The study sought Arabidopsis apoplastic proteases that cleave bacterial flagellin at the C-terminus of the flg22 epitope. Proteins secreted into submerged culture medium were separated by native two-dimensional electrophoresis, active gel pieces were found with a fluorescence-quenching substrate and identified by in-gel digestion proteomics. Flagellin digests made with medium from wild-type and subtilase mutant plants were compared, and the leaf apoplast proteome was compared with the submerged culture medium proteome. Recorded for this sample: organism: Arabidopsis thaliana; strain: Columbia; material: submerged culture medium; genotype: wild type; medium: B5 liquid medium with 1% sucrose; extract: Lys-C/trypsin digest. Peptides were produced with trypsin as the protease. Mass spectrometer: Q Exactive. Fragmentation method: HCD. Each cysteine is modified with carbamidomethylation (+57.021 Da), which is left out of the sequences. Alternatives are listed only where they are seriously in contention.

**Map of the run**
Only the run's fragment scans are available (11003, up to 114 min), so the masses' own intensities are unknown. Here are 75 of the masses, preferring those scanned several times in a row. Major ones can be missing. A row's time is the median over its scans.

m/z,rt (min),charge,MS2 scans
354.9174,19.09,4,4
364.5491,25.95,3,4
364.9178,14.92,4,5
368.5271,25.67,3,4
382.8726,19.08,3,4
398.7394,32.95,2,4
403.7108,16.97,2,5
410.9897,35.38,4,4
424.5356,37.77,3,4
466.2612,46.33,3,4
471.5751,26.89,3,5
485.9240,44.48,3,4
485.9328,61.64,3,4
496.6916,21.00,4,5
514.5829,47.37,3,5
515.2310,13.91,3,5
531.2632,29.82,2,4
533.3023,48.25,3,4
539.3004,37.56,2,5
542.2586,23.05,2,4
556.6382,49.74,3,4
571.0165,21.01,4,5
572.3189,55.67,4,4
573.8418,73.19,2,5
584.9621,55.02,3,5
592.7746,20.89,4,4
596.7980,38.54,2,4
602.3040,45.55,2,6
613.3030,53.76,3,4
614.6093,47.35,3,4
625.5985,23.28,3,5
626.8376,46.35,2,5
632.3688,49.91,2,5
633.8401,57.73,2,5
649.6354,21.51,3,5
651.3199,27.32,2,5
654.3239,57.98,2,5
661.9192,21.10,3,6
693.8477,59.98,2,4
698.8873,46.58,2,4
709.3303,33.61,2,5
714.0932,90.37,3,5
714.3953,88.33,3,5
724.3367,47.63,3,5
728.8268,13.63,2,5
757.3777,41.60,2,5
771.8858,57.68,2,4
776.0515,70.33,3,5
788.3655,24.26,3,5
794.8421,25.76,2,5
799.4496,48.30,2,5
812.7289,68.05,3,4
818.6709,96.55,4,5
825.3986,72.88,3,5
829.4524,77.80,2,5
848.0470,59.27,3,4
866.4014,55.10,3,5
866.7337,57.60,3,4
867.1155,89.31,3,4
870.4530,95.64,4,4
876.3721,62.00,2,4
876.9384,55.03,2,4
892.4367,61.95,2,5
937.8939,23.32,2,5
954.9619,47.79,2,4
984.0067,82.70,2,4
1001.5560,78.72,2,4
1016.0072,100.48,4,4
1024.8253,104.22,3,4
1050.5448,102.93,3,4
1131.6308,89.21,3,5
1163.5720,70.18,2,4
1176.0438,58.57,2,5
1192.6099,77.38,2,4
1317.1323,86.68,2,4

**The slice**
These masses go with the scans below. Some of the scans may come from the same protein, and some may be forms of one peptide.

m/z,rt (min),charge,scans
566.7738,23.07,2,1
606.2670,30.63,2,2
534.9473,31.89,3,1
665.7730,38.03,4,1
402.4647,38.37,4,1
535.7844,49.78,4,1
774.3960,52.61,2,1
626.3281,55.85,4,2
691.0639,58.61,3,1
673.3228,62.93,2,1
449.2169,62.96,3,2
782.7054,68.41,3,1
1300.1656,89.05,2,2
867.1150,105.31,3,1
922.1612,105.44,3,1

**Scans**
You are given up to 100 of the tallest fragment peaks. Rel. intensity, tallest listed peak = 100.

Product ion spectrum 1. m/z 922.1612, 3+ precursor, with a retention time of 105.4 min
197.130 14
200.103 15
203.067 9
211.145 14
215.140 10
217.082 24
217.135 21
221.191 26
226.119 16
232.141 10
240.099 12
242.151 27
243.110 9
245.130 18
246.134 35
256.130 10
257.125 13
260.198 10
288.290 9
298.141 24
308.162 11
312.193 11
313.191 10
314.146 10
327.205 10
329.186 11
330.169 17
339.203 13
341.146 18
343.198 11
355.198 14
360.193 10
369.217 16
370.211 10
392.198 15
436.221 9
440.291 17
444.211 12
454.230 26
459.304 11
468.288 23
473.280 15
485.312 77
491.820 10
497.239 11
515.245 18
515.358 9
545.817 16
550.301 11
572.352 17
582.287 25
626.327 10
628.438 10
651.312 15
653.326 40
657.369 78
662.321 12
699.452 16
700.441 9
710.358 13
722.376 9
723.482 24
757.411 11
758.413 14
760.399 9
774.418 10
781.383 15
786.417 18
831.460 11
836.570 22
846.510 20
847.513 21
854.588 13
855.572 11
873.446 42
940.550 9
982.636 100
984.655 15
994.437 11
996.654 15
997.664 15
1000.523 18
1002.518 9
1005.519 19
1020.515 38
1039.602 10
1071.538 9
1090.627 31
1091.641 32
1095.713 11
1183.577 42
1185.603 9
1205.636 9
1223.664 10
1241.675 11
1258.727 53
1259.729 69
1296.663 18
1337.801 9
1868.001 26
Annotated peaks: 260.20 [y2+ +LK], 485.31 [y4+ +PQ], 699.45 [y6+ +TL], 846.51 [y7+ +F], 1090.63 [y9+ +PF], 545.82 [y9++], 1258.73 [y11+ +PA], 203.07 [b2+ +DS], 444.21 [b4+ +LQ], 515.25 [b5+ +A], 662.32 [b6+ +F], 468.29 [y4-NH3+], 1241.68 [y11-NH3+], 1868.00 [y17-NH3+], 298.14 [b3-H2O+], 497.24 [b5-H2O+], 847.51 [y7+ M+1], 1259.73 [y11+ M+1]
Sequence: DSLQAFFALANTNLPAPFFTLPQLK, probability 90%
Protein: Peroxidase 32 (PER32, Q9LHB9, Arabidopsis thaliana)

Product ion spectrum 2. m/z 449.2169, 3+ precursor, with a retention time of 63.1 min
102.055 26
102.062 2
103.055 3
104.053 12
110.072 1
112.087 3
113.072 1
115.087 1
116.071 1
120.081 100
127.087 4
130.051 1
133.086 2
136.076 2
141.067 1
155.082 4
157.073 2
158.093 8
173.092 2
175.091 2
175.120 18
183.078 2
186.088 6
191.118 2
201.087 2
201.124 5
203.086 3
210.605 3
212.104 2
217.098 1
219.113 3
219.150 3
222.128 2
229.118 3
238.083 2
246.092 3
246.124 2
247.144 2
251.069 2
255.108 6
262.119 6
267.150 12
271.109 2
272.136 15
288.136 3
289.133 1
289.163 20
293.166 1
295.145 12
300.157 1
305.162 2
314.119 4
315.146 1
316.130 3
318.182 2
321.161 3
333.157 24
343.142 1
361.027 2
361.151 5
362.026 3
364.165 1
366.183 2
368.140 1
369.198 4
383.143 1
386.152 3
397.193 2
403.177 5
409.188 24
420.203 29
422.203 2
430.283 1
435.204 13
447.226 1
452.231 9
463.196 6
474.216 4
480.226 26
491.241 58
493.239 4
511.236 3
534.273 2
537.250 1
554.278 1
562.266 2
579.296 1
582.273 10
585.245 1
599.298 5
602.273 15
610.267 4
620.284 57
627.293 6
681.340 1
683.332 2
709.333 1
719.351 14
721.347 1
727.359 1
Annotated peaks: 175.12 [y1+ +R], 289.16 [y2+ +N], 420.20 [y3+ +M], 210.61 [y3++], 491.24 [y4+ +A], 246.12 [y4++], 620.28 [y5+ +E], 719.35 [y6+ +V], 295.15 [b2+ +FF], 409.19 [b3+ +N], 480.23 [b4+ +A], 627.29 [b5+ +F], 158.09 [y1-NH3+], 272.14 [y2-NH3+], 403.18 [y3-NH3+], 474.22 [y4-NH3+], 602.27 [y5-H2O+], 463.20 [b4-NH3+], 610.27 [b5-NH3+], 709.33 [b6-NH3+], 267.15 [a2+], 452.23 [a4+], 599.30 [a5+], 173.09 [internal EA-CO], 175.09 [internal AM-CO], 183.08 [internal EA-H2O], 186.09 [internal NA], 191.12 [internal AF-CO], 201.09 [internal EA], 201.12 [internal VE-CO], 203.09 [internal AM], 219.11 [internal AF], 219.15 [internal FV-CO], 229.12 [internal VE], 246.09 [internal MN], 247.14 [internal FV], 262.12 [internal FN], 300.16 [internal VEA], 318.18 [internal AFV], 333.16 [internal FNA], 447.23 [internal AFVE], 102.06 [imm. E], 104.05 [imm. M], 112.09 [imm. R-NH3], 120.08 [imm. F]
Sequence: FFNAFVEAMNR, probability 99%
Protein: Peroxidase 32 (PER32, Q9LHB9, Arabidopsis thaliana) (or a close relative)

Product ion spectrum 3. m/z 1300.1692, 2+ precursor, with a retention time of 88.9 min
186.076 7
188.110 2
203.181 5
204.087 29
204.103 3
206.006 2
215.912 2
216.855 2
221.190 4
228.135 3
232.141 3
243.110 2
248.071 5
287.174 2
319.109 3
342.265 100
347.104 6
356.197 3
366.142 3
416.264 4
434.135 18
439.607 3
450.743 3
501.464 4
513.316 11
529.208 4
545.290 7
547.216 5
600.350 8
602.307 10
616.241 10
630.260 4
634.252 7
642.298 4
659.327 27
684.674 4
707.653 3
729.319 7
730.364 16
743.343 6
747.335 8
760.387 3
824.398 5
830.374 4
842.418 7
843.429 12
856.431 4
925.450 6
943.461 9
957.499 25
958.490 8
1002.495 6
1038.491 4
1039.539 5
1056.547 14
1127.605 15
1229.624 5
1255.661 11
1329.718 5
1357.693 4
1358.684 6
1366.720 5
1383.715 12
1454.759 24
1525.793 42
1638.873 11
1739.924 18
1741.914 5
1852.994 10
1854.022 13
Annotated peaks: 545.29 [y4+], 602.31 [y5+ +G], 659.33 [y6+ +G], 730.36 [y7+ +A], 957.50 [y9+ +NL], 1127.61 [y11+ +AV], 1255.66 [y12+ +Q], 1383.72 [y13+ +Q], 1454.76 [y14+ +A], 1525.79 [y15+ +A], 1638.87 [y16+ +I], 1739.92 [y17+ +T], 1852.99 [y18+ +L], 634.25 [b6+], 747.34 [b7+ +I], 642.30 [y6-NH3+], 1039.54 [y10-NH3+], 616.24 [b6-H2O+], 729.32 [b7-H2O+], 842.42 [b8-H2O+], 943.46 [b9-H2O+], 228.14 [internal NL], 248.07 [internal SC], 319.11 [internal SCA], 347.10 [internal CAD], 356.20 [internal NLAG], 434.14 [internal SCAD]
Sequence: TVSCADILTIAAQQAVNLAGGPSWR, probability 99%
Protein: Peroxidase 32 (PER32, Q9LHB9, Arabidopsis thaliana)

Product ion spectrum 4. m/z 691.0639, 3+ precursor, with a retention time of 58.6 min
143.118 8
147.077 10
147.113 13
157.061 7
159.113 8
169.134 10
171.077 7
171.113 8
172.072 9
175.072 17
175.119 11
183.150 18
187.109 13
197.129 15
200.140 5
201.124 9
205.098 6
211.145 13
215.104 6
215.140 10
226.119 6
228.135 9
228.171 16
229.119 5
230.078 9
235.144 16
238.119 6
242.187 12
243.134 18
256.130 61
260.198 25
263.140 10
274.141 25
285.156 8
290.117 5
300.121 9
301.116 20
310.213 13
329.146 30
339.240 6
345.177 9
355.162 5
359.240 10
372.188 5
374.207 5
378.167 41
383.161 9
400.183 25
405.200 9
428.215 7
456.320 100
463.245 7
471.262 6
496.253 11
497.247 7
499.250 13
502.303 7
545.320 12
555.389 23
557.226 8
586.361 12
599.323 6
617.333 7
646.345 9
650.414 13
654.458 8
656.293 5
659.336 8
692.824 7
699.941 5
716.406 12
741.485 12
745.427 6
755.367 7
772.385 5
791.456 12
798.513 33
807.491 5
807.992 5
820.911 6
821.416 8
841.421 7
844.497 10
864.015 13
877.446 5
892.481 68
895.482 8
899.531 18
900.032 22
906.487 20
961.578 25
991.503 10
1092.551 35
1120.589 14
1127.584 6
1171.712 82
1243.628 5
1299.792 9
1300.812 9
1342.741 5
Annotated peaks: 147.11 [y1+ +K], 260.20 [y2+ +L], 456.32 [y4+ +PV], 555.39 [y5+ +V], 654.46 [y6+ +V], 741.49 [y7+ +S], 798.51 [y8+ +G], 961.58 [y9+ +Y], 1171.71 [y11+ +PI], 586.36 [y11++], 650.41 [y12++ +K], 699.94 [y13++ +V], 864.02 [y16++ +NDV], 899.53 [y17++ +A], 175.07 [b2+ +SS], 274.14 [b3+ +V], 345.18 [b4+ +A], 772.39 [b8+], 242.19 [y2-H2O+], 157.06 [b2-H2O+], 256.13 [b3-H2O+], 557.23 [b6-NH3+], 656.29 [b7-NH3+], 755.37 [b8-NH3+], 147.08 [a2+], 143.12 [internal VA-CO], 159.11 [internal SV-CO], 169.13 [internal VP-CO], 171.11 [internal VA], 183.15 [internal PI-CO], 187.11 [internal SV], 197.13 [internal VP], 211.15 [internal PI], 215.10 [internal DV], 228.17 [internal VK], 230.08 [internal ND], 285.16 [internal VAN], 301.12 [internal AND], 310.21 [internal PVL], 329.15 [internal NDV], 339.24 [internal KPI], 372.19 [internal SVAN], 374.21 [internal PIY], 400.18 [internal VAND], 428.22 [internal NDVV], 502.30 [internal KPIY], 617.33 [internal PIYGSV], 900.03 [y17++ M+1]
Sequence: SSVANDVVKPIYGSVVPVLK, probability 99%
Protein: Acid beta-fructofuranosidase 4, vacuolar (BFRUCT4, Q39041, Arabidopsis thaliana)

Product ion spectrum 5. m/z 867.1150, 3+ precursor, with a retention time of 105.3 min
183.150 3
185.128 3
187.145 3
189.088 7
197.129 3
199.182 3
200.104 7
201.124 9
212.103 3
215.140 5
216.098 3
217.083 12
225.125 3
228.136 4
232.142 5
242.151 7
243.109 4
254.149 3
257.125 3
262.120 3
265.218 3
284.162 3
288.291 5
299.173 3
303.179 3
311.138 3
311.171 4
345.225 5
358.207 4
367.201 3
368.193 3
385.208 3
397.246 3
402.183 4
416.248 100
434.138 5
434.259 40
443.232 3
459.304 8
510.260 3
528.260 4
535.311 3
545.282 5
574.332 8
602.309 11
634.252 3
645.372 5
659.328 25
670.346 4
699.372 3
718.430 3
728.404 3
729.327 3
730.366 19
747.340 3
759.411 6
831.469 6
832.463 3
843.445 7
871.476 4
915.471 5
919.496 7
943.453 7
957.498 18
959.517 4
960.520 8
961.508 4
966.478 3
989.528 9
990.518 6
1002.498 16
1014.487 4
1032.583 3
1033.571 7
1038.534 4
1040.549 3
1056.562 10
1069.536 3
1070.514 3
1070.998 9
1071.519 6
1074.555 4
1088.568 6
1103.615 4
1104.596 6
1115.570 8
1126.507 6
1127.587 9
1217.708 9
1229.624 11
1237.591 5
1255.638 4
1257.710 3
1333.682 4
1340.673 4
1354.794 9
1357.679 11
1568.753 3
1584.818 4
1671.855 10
Same neutral mass as scan 3, in a different charge state, but 16 min later. Recurring here: that scan's b7+, y4+, y5+, y6+, y7+, y9+, y11+ and y12+.
Annotated peaks: 545.28 [y4+], 602.31 [y5+ +G], 659.33 [y6+ +G], 730.37 [y7+ +A], 843.45 [y8+ +L], 957.50 [y9+ +N], 1056.56 [y10+ +V], 1127.59 [y11+ +A], 1255.64 [y12+ +Q], 201.12 [b2+ +TV], 634.25 [b6+], 747.34 [b7+ +I], 1074.56 [b10+ +LTI], 528.26 [y4-NH3+], 1038.53 [y10-H2O+], 729.33 [b7-H2O+], 943.45 [b9-H2O+], 212.10 [internal GGP], 242.15 [internal LAG], 299.17 [internal QAV], 434.14 [internal SCAD]
Sequence: TVSCADILTIAAQQAVNLAGGPSWR, probability 99%
Protein: Peroxidase 32 (PER32, Q9LHB9, Arabidopsis thaliana)

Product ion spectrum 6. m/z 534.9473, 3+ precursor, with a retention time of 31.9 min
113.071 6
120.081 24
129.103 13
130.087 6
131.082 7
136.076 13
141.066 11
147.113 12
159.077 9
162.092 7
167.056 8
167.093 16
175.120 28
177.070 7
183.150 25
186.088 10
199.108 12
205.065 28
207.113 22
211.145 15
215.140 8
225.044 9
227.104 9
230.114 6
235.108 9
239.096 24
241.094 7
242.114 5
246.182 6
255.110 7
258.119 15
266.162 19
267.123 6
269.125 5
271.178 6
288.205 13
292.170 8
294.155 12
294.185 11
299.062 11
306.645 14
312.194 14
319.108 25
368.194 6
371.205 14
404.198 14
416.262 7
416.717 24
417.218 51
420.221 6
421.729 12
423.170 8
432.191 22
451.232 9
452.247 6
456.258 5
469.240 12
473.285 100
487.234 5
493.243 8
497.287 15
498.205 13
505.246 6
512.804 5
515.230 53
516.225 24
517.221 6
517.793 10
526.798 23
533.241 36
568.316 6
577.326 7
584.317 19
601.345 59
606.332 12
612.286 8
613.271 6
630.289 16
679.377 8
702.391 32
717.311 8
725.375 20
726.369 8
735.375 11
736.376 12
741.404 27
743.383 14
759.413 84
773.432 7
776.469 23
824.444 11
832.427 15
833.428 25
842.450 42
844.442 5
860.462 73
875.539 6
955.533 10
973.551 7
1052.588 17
Annotated peaks: 175.12 [y1+ +R], 288.21 [y2+ +I], 416.26 [y3+ +Q], 473.29 [y4+ +G], 601.35 [y5+ +Q], 702.39 [y6+ +T], 759.41 [y7+ +G], 860.46 [y8+ +T], 973.55 [y9+ +L], 205.07 [b2+ +M(+15.99)G], 319.11 [b3+ +N], 432.19 [b4+ +I], 533.24 [b5+ +T], 630.29 [b6+ +P], 743.38 [b7+ +L], 271.18 [y2-NH3+], 456.26 [y4-NH3+], 584.32 [y5-NH3+], 741.40 [y7-H2O+], 371.21 [y7-H2O++], 842.45 [y8-H2O+], 421.73 [y8-H2O++], 955.53 [y9-H2O+], 1052.59 [y10-H2O+], 526.80 [y10-H2O++], 577.33 [y11-H2O++], 141.07 [b2-CH4SO+], 255.11 [b3-CH4SO+], 368.19 [b4-CH4SO+], 469.24 [b5-CH4SO+], 515.23 [b5-H2O+], 612.29 [b6-H2O+], 613.27 [b6-NH3+], 679.38 [b7-CH4SO+], 725.38 [b7-H2O+], 177.07 [a2+], 404.20 [a4+], 505.25 [a5+], 131.08 [internal TG-CO], 159.08 [internal TG], 183.15 [internal PL-CO], 186.09 [internal QG], 199.11 [internal TP], 211.15 [internal PL], 215.14 [internal IT], 230.11 [internal TQ], 312.19 [internal ITP]
Sequence: M(+15.99)GNITPLTGTQGQIR, probability 99%
Protein: Peroxidase 32 (PER32, Q9LHB9, Arabidopsis thaliana)
Probable co-eluting peptide: FSPEICVSK/2 at m/z 533.77, with 147.11 [y1+], 235.11 [b2+], 493.24 [y4+], 606.33 [y5+], 735.38 [y6+], 832.43 [y7+]

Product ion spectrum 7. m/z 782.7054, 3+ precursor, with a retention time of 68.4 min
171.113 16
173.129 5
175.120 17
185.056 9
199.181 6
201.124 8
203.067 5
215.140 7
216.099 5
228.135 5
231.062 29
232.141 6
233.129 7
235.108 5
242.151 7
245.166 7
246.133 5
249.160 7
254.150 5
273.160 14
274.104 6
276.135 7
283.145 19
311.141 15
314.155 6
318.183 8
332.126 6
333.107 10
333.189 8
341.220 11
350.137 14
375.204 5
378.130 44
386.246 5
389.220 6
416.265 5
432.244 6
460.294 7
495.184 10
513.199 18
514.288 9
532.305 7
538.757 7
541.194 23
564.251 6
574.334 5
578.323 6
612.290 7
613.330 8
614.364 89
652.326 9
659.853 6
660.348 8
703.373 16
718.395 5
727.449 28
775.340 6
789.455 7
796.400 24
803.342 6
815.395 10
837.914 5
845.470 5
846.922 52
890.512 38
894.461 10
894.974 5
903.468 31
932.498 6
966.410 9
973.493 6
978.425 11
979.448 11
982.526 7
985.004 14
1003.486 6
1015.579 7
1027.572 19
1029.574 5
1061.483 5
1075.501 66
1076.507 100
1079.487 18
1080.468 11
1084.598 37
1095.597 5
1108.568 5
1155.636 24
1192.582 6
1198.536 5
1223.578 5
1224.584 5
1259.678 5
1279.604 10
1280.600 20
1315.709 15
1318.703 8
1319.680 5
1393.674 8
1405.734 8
Annotated peaks: 175.12 [y1+ +R], 333.19 [y3+ +AS], 614.36 [y6+ +PAL], 727.45 [y7+ +I], 890.51 [y8+ +Y], 1027.57 [y9+ +H], 514.29 [y9++], 1084.60 [y10+ +G], 1155.64 [y11+ +A], 578.32 [y11++], 1318.70 [y12+ +Y], 659.85 [y12++], 1405.73 [y13+ +S], 703.37 [y13++], 796.40 [y15++ +GE], 846.92 [y16++ +T], 903.47 [y17++ +I], 985.00 [y18++ +Y], 231.06 [b2+ +DD], 378.13 [b3+ +F], 541.19 [b4+ +Y], 837.91 [y16-H2O++], 894.46 [y17-H2O++], 203.07 [a2+], 350.14 [a3+], 513.20 [a4+], 215.14 [internal IT], 235.11 [internal YA], 274.10 [internal GES], 283.15 [internal FY-CO], 311.14 [internal FY]
Sequence: DDFYITGESYAGHYIPALASR, probability 99%
Protein: Putative serine carboxypeptidase-like 54 (SCPL54, Q9FFB2, Arabidopsis thaliana)

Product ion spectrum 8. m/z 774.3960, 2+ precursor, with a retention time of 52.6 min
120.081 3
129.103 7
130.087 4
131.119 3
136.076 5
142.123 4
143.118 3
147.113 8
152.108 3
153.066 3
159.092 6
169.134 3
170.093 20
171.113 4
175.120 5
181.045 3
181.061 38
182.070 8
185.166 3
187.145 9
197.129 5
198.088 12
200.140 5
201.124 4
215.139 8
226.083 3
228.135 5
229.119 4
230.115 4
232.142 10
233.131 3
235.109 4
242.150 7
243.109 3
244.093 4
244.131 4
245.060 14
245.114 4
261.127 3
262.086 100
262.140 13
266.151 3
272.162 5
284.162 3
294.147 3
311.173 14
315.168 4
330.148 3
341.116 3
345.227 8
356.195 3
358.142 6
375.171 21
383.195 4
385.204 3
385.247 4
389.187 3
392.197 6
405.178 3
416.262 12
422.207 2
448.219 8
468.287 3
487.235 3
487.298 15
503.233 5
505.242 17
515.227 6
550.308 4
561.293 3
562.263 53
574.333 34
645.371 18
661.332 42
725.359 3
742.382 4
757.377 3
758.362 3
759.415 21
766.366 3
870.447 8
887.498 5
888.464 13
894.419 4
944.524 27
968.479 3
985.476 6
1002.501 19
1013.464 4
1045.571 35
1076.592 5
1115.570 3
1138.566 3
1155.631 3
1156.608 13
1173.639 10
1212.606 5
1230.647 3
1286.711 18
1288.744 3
Annotated peaks: 147.11 [y1+ +K], 262.14 [y2+ +D], 448.22 [y3+ +W], 505.24 [y4+ +G], 562.26 [y5+ +G], 661.33 [y6+ +V], 887.50 [y8+ +LI], 944.52 [y9+ +G], 1045.57 [y10+ +T], 1173.64 [y11+ +Q], 1286.71 [y12+ +L], 262.09 [b2+ +NM(+15.99)], 375.17 [b3+ +L], 503.23 [b4+ +Q], 129.10 [y1-H2O+], 130.09 [y1-NH3+], 244.13 [y2-H2O+], 245.11 [y2-NH3+], 487.24 [y4-H2O+], 1156.61 [y11-NH3+], 198.09 [b2-CH4SO+], 245.06 [b2-NH3+], 311.17 [b3-CH4SO+], 358.14 [b3-NH3+], 870.45 [b8-NH3+], 143.12 [internal GL-CO], 171.11 [internal GL], 230.12 [internal QT], 233.13 [internal M(+15.99)L-CO], 242.15 [internal LQ], 261.13 [internal M(+15.99)L], 272.16 [internal TGL], 385.25 [internal TGLI], 389.19 [internal M(+15.99)LQ], 159.09 [imm. W]
Sequence: NM(+15.99)LQTGLIVGGWDK, probability 99%
Protein: Proteasome subunit beta type-6 (PBA1, Q8LD27, Arabidopsis thaliana)

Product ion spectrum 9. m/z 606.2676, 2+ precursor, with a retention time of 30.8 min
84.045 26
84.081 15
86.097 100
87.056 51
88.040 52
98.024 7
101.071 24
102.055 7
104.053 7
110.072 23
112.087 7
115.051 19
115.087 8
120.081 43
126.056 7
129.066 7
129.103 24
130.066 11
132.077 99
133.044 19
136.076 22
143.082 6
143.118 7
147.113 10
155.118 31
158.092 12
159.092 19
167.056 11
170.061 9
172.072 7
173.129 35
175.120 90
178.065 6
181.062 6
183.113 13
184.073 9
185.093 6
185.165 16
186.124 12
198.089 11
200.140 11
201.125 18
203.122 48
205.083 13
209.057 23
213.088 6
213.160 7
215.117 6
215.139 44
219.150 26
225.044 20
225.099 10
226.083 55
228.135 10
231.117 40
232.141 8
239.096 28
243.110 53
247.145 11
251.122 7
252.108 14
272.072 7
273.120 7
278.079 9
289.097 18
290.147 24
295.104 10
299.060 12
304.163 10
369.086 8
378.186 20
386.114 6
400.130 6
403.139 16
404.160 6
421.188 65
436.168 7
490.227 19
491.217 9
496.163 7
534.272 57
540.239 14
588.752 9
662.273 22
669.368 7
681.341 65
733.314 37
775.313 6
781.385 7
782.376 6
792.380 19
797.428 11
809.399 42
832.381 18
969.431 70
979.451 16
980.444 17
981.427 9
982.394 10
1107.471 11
Annotated peaks: 175.12 [y1+ +R], 290.15 [y2+ +D], 421.19 [y3+ +M], 534.27 [y4+ +I], 681.34 [y5+ +F], 809.40 [y6+ +Q], 969.43 [y7+ +C], 243.11 [b2+ +NQ], 403.14 [b3+ +C], 158.09 [y1-NH3+], 273.12 [y2-NH3+], 404.16 [y3-NH3+], 792.38 [y6-NH3+], 540.24 [y8-H2O++], 225.10 [b2-H2O+], 226.08 [b2-NH3+], 386.11 [b3-NH3+], 87.06 [a1+], 215.12 [a2+], 436.17 [internal CQF], 84.05 [imm. Q-NH3], 86.10 [imm. L/I], 88.04 [imm. D], 101.07 [imm. Q], 104.05 [imm. M], 112.09 [imm. R-NH3], 120.08 [imm. F], 133.04 [imm. C(cam)]
Sequence: NQCQFIMDR, probability 99%
Protein: Peroxidase 32 (PER32, Q9LHB9, Arabidopsis thaliana) (or a close relative)
Probable co-eluting peptide: VMFVAGDGEER/2 at m/z 605.28, with 231.12 [b2+], 304.16 [y2+], 378.19 [b3+], 490.23 [y4+], 662.27 [y6+], 733.31 [y7+], 832.38 [y8+], 979.45 [y9+]

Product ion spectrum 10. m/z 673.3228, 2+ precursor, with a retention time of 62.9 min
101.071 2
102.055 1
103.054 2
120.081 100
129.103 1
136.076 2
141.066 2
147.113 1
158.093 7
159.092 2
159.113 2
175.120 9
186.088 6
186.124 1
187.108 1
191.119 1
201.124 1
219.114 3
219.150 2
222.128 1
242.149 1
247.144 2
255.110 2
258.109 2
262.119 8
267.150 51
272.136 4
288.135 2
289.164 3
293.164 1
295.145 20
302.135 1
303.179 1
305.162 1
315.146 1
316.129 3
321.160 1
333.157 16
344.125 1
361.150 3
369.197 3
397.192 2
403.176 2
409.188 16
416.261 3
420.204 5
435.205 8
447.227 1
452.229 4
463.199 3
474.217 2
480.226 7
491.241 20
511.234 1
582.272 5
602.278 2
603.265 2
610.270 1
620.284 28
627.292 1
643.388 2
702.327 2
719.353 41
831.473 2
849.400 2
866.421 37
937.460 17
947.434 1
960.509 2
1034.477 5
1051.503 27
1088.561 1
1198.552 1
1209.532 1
The same neutral mass as scan 2, in a different charge state and at about the same time. The peaks in common include that scan's b4+, b5+, y1+, y2+, y3+, y4+, y5+ and y6+.
Annotated peaks: 175.12 [y1+ +R], 289.16 [y2+ +N], 420.20 [y3+ +M], 491.24 [y4+ +A], 620.28 [y5+ +E], 719.35 [y6+ +V], 866.42 [y7+ +F], 937.46 [y8+ +A], 1051.50 [y9+ +N], 295.15 [b2+ +FF], 409.19 [b3+ +N], 480.23 [b4+ +A], 627.29 [b5+ +F], 158.09 [y1-NH3+], 272.14 [y2-NH3+], 403.18 [y3-NH3+], 474.22 [y4-NH3+], 602.28 [y5-H2O+], 302.14 [y5-NH3++], 702.33 [y6-NH3+], 849.40 [y7-NH3+], 1034.48 [y9-NH3+], 463.20 [b4-NH3+], 610.27 [b5-NH3+], 267.15 [a2+], 452.23 [a4+], 186.09 [internal NA], 191.12 [internal AF-CO], 219.11 [internal AF], 219.15 [internal FV-CO], 247.14 [internal FV], 262.12 [internal FN], 333.16 [internal FNA], 447.23 [internal AFVE], 102.06 [imm. E], 120.08 [imm. F]
Sequence: FFNAFVEAMNR, probability 99%
Protein: Peroxidase 32 (PER32, Q9LHB9, Arabidopsis thaliana) (or a close relative)

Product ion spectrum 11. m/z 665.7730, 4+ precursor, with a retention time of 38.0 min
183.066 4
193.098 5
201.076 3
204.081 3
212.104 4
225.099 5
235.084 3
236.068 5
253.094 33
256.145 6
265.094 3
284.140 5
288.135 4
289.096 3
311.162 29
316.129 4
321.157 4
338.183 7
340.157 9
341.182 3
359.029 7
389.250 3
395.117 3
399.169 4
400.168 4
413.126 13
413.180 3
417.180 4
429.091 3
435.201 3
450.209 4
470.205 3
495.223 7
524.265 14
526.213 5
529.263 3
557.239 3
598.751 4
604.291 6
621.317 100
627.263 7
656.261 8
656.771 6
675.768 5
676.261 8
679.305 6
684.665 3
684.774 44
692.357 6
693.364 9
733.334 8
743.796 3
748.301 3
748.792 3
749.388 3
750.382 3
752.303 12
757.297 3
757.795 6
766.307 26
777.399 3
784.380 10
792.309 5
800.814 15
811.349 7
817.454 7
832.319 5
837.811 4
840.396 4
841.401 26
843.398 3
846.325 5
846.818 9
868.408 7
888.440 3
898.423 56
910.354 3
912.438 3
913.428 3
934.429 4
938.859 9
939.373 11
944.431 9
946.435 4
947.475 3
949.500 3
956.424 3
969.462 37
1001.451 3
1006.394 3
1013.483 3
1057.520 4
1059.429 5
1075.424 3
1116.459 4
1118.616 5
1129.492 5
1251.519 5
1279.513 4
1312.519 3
Annotated peaks: 338.18 [y2+ +YR], 524.27 [y3+ +W], 621.32 [y4+ +P], 311.16 [y4++], 784.38 [y5+ +Y], 841.40 [y6+ +G], 898.42 [y7+ +G], 969.46 [y8+ +A], 1129.49 [y9+ +C], 253.09 [b2+ +DH], 413.13 [b3+ +C], 526.21 [b4+ +I], 598.75 [b10++], 656.26 [b11++ +D], 684.77 [b12++ +G], 766.31 [b13++ +Y], 846.33 [b14++ +C], 910.35 [b16++ +AG], 938.86 [b17++ +G], 321.16 [y2-NH3+], 604.29 [y4-NH3+], 1059.43 [y18-NH3++], 235.08 [b2-H2O+], 395.12 [b3-H2O+], 675.77 [b12-H2O++], 676.26 [b12-NH3++], 757.30 [b13-H2O++], 757.80 [b13-NH3++], 837.81 [b14-NH3++], 225.10 [a2+], 256.15 [internal PW-CO], 284.14 [internal PW], 289.10 [internal CAG]
Sequence: DHCINNDRGNDGYCAGGYPWYR, probability 99%
Protein: Defensin-like protein 18 (PDF1.5, Q9FZ31, Arabidopsis thaliana)

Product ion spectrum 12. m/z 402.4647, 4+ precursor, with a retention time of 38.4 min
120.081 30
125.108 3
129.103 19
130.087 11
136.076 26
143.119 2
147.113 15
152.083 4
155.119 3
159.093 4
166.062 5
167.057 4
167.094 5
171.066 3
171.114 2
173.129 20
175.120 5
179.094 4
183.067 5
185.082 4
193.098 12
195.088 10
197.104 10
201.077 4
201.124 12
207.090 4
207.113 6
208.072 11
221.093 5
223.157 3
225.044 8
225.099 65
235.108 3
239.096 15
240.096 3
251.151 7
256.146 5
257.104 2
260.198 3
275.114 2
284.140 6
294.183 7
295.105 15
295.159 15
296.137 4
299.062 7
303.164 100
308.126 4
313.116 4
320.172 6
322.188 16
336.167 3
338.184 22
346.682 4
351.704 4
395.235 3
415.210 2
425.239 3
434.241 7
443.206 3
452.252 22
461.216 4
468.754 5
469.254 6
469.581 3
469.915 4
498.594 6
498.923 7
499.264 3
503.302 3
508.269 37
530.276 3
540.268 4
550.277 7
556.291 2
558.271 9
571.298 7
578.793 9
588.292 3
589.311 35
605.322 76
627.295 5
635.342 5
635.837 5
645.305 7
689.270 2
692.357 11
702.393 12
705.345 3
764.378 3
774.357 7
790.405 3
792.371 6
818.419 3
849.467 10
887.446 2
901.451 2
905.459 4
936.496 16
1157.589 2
Annotated peaks: 147.11 [y1+ +K], 294.18 [y2+ +F], 395.24 [y3+ +T], 452.25 [y4+ +G], 589.31 [y5+ +H], 295.16 [y5++], 197.10 [y5+++], 702.39 [y6+ +I], 351.70 [y6++], 849.47 [y7+ +F], 425.24 [y7++], 936.50 [y8+ +S], 468.75 [y8++], 550.28 [y9++ +Y], 578.79 [y10++ +G], 635.34 [y11++ +L], 469.58 [y12+++ +H], 498.59 [y13+++ +S], 201.12 [b2+ +IS], 338.18 [b3+ +H], 905.46 [b8+], 129.10 [y1-H2O+], 130.09 [y1-NH3+], 434.24 [y4-H2O+], 571.30 [y5-H2O+], 320.17 [b3-H2O+], 887.45 [b8-H2O+], 173.13 [a2+], 296.14 [internal HGT], 308.13 [internal GYS], 443.21 [internal HGTF], 120.08 [imm. F], 136.08 [imm. Y], 469.25 [y8++ M+1], 469.92 [y12+++ M+1], 635.84 [y11++ M+1]
Sequence: ISHLGYSFIHGTFK, probability 99%
Protein: UPF0312 protein PSPTO_5071 (PSPTO_5071, Q87V70, Pseudomonas syringae)

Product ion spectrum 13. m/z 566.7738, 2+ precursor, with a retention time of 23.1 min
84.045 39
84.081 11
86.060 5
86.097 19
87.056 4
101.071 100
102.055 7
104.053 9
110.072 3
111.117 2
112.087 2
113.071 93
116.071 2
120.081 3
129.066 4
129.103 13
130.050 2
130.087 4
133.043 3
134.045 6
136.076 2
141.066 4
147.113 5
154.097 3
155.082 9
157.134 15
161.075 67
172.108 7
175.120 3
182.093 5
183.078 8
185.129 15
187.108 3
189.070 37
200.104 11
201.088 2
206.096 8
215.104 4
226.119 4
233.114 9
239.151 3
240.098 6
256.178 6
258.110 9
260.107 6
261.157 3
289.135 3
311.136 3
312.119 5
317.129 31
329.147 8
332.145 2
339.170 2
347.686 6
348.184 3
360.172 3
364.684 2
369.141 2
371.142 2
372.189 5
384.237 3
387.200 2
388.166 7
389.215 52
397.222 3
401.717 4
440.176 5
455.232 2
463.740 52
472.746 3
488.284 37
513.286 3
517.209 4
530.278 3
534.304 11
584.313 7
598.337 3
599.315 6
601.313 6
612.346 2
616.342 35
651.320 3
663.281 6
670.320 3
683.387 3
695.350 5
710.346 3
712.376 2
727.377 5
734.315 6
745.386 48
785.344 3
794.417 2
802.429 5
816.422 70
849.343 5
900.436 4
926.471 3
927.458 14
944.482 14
Annotated peaks: 134.05 [y1+ +D], 233.11 [y2+ +V], 389.22 [y3+ +R], 488.28 [y4+ +V], 616.34 [y5+ +Q], 745.39 [y6+ +E], 816.42 [y7+ +A], 944.48 [y8+ +Q], 472.75 [y8++], 189.07 [b2+ +GM], 317.13 [b3+ +Q], 388.17 [b4+ +A], 517.21 [b5+ +E], 900.44 [b8+ +QVR], 215.10 [y2-H2O+], 372.19 [y3-NH3+], 598.34 [y5-H2O+], 599.32 [y5-NH3+], 727.38 [y6-H2O+], 364.68 [y6-NH3++], 926.47 [y8-H2O+], 927.46 [y8-NH3+], 463.74 [y8-H2O++], 371.14 [b4-NH3+], 161.08 [a2+], 289.14 [a3+], 360.17 [a4+], 172.11 [internal QA-CO], 183.08 [internal AE-H2O], 200.10 [internal QA], 201.09 [internal AE], 240.10 [internal EQ-H2O], 256.18 [internal VR], 258.11 [internal EQ], 260.11 [internal MQ], 311.14 [internal QAE-H2O], 329.15 [internal QAE], 384.24 [internal QVR], 84.05 [imm. E-H2O], 101.07 [imm. Q], 102.06 [imm. E], 104.05 [imm. M], 112.09 [imm. R-NH3]
Sequence: GMQAEQVRVD, probability 99%
Protein: Cold shock domain family protein (PSPTO_2376, Q883I1, Pseudomonas syringae)

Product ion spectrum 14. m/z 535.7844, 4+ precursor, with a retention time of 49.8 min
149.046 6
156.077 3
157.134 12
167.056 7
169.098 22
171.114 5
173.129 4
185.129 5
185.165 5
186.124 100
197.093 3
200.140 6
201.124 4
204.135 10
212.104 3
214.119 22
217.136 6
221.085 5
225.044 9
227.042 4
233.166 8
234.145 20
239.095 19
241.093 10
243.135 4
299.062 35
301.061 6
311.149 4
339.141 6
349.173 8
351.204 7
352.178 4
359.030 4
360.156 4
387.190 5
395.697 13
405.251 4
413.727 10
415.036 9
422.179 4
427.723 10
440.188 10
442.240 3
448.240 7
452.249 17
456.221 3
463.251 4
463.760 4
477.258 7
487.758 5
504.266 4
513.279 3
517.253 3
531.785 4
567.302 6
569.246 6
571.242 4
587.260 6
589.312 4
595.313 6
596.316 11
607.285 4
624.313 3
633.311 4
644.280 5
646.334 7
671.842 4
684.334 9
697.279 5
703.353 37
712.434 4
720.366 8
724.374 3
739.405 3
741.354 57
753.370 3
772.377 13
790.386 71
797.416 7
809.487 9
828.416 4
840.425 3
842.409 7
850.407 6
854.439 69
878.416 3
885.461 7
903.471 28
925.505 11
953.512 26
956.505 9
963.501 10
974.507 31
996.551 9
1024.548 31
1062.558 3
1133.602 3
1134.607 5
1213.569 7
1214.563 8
Annotated peaks: 204.14 [y2+ +GK], 351.20 [y3+ +F], 452.25 [y4+ +T], 589.31 [y5+ +H], 646.33 [y6+ +G], 703.35 [y7+ +G], 352.18 [y7++], 790.39 [y8+ +S], 395.70 [y8++], 903.47 [y9+ +L], 974.51 [y10+ +A], 487.76 [y10++], 214.12 [b2+ +NV], 772.38 [y8-H2O+], 885.46 [y9-H2O+], 956.51 [y10-H2O+], 197.09 [b2-NH3+], 186.12 [a2+], 339.14 [internal SGGH], 442.24 [internal GLDR], 456.22 [internal DRPS]
Sequence: NVGLDRPSDLVALSGGHTFGK, probability 99%
Protein: Peroxidase 32 (PER32, Q9LHB9, Arabidopsis thaliana) (or a close relative)

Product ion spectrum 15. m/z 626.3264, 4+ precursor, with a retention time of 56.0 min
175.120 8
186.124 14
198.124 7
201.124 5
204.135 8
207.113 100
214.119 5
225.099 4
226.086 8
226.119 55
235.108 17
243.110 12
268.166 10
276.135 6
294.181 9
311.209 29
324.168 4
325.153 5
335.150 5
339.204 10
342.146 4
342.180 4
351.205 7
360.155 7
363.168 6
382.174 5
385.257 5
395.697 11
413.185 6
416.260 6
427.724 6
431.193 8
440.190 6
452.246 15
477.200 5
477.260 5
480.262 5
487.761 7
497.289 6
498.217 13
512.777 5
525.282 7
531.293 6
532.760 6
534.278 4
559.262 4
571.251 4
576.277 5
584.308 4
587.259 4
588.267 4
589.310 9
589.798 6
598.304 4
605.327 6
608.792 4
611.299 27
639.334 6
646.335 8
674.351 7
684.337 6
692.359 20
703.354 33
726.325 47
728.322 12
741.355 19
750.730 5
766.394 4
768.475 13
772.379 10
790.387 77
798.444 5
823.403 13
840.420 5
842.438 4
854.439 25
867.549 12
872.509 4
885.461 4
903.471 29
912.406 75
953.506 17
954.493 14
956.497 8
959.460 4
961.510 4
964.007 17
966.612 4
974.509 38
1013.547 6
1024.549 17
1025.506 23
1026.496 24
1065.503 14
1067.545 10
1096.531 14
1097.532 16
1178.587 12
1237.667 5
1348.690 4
Against scan 14, this peptide measures about 362.17 Da heavier. Shared peaks include that scan's y5+, y6+, y7+, y8+, y8++, y9+, y10+ and y10++. Moved by the same mass: scan 14's b2+ to 576.28 (b5+ here).
Annotated peaks: 204.14 [y2+ +GK], 351.21 [y3+ +F], 452.25 [y4+ +T], 589.31 [y5+ +H], 646.34 [y6+ +G], 703.35 [y7+ +G], 790.39 [y8+ +S], 395.70 [y8++], 903.47 [y9+ +L], 974.51 [y10+ +A], 487.76 [y10++], 964.01 [y19++], 1013.55 [y20++ +V], 235.11 [b2+ +SF], 363.17 [b3+ +Q], 576.28 [b5+ +NV], 1178.59 [b23++], 186.12 [y2-H2O+], 772.38 [y8-H2O+], 885.46 [y9-H2O+], 956.50 [y10-H2O+], 1097.53 [b10-NH3+], 1067.55 [b21-H2O++], 207.11 [a2+], 342.18 [internal QNV]
Sequence: SFQNVGLDRPSDLVALSGGHTFGK, probability 99%
Protein: Peroxidase 32 (PER32, Q9LHB9, Arabidopsis thaliana)

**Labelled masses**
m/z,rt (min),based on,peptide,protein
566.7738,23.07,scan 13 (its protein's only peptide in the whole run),GMQAEQVRVD,Cold shock domain family protein (Q883I1) (rests on one peptide)
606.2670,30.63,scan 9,NQCQFIMDR,PER32 (or a close relative)
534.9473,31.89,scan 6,M(+15.99)GNITPLTGTQGQIR,PER32
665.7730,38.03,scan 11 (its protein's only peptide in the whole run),DHCINNDRGNDGYCAGGYPWYR,PDF1.5 (rests on one peptide)
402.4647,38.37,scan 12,ISHLGYSFIHGTFK,PSPTO_5071
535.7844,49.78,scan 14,NVGLDRPSDLVALSGGHTFGK,PER32 (or a close relative)
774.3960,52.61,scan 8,NM(+15.99)LQTGLIVGGWDK,PBA1
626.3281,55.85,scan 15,SFQNVGLDRPSDLVALSGGHTFGK,PER32
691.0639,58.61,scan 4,SSVANDVVKPIYGSVVPVLK,BFRUCT4
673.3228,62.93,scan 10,FFNAFVEAMNR,PER32 (or a close relative)
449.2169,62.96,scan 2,FFNAFVEAMNR,PER32 (or a close relative)
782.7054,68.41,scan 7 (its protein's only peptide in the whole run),DDFYITGESYAGHYIPALASR,SCPL54 (rests on one peptide)
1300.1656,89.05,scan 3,TVSCADILTIAAQQAVNLAGGPSWR,PER32
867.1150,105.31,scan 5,TVSCADILTIAAQQAVNLAGGPSWR,PER32
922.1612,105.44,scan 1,DSLQAFFALANTNLPAPFFTLPQLK,PER32

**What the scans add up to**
- Scans 1, 2, 3, 5, 6, 9, 10, 14 and 15: 7 peptides of Peroxidase 32 (PER32, Q9LHB9, Arabidopsis thaliana). These scans cover residues 123-147, 154-178, 180-212 and 302-327 of its 352 residues. 3 of the peptides could also come from a close relative.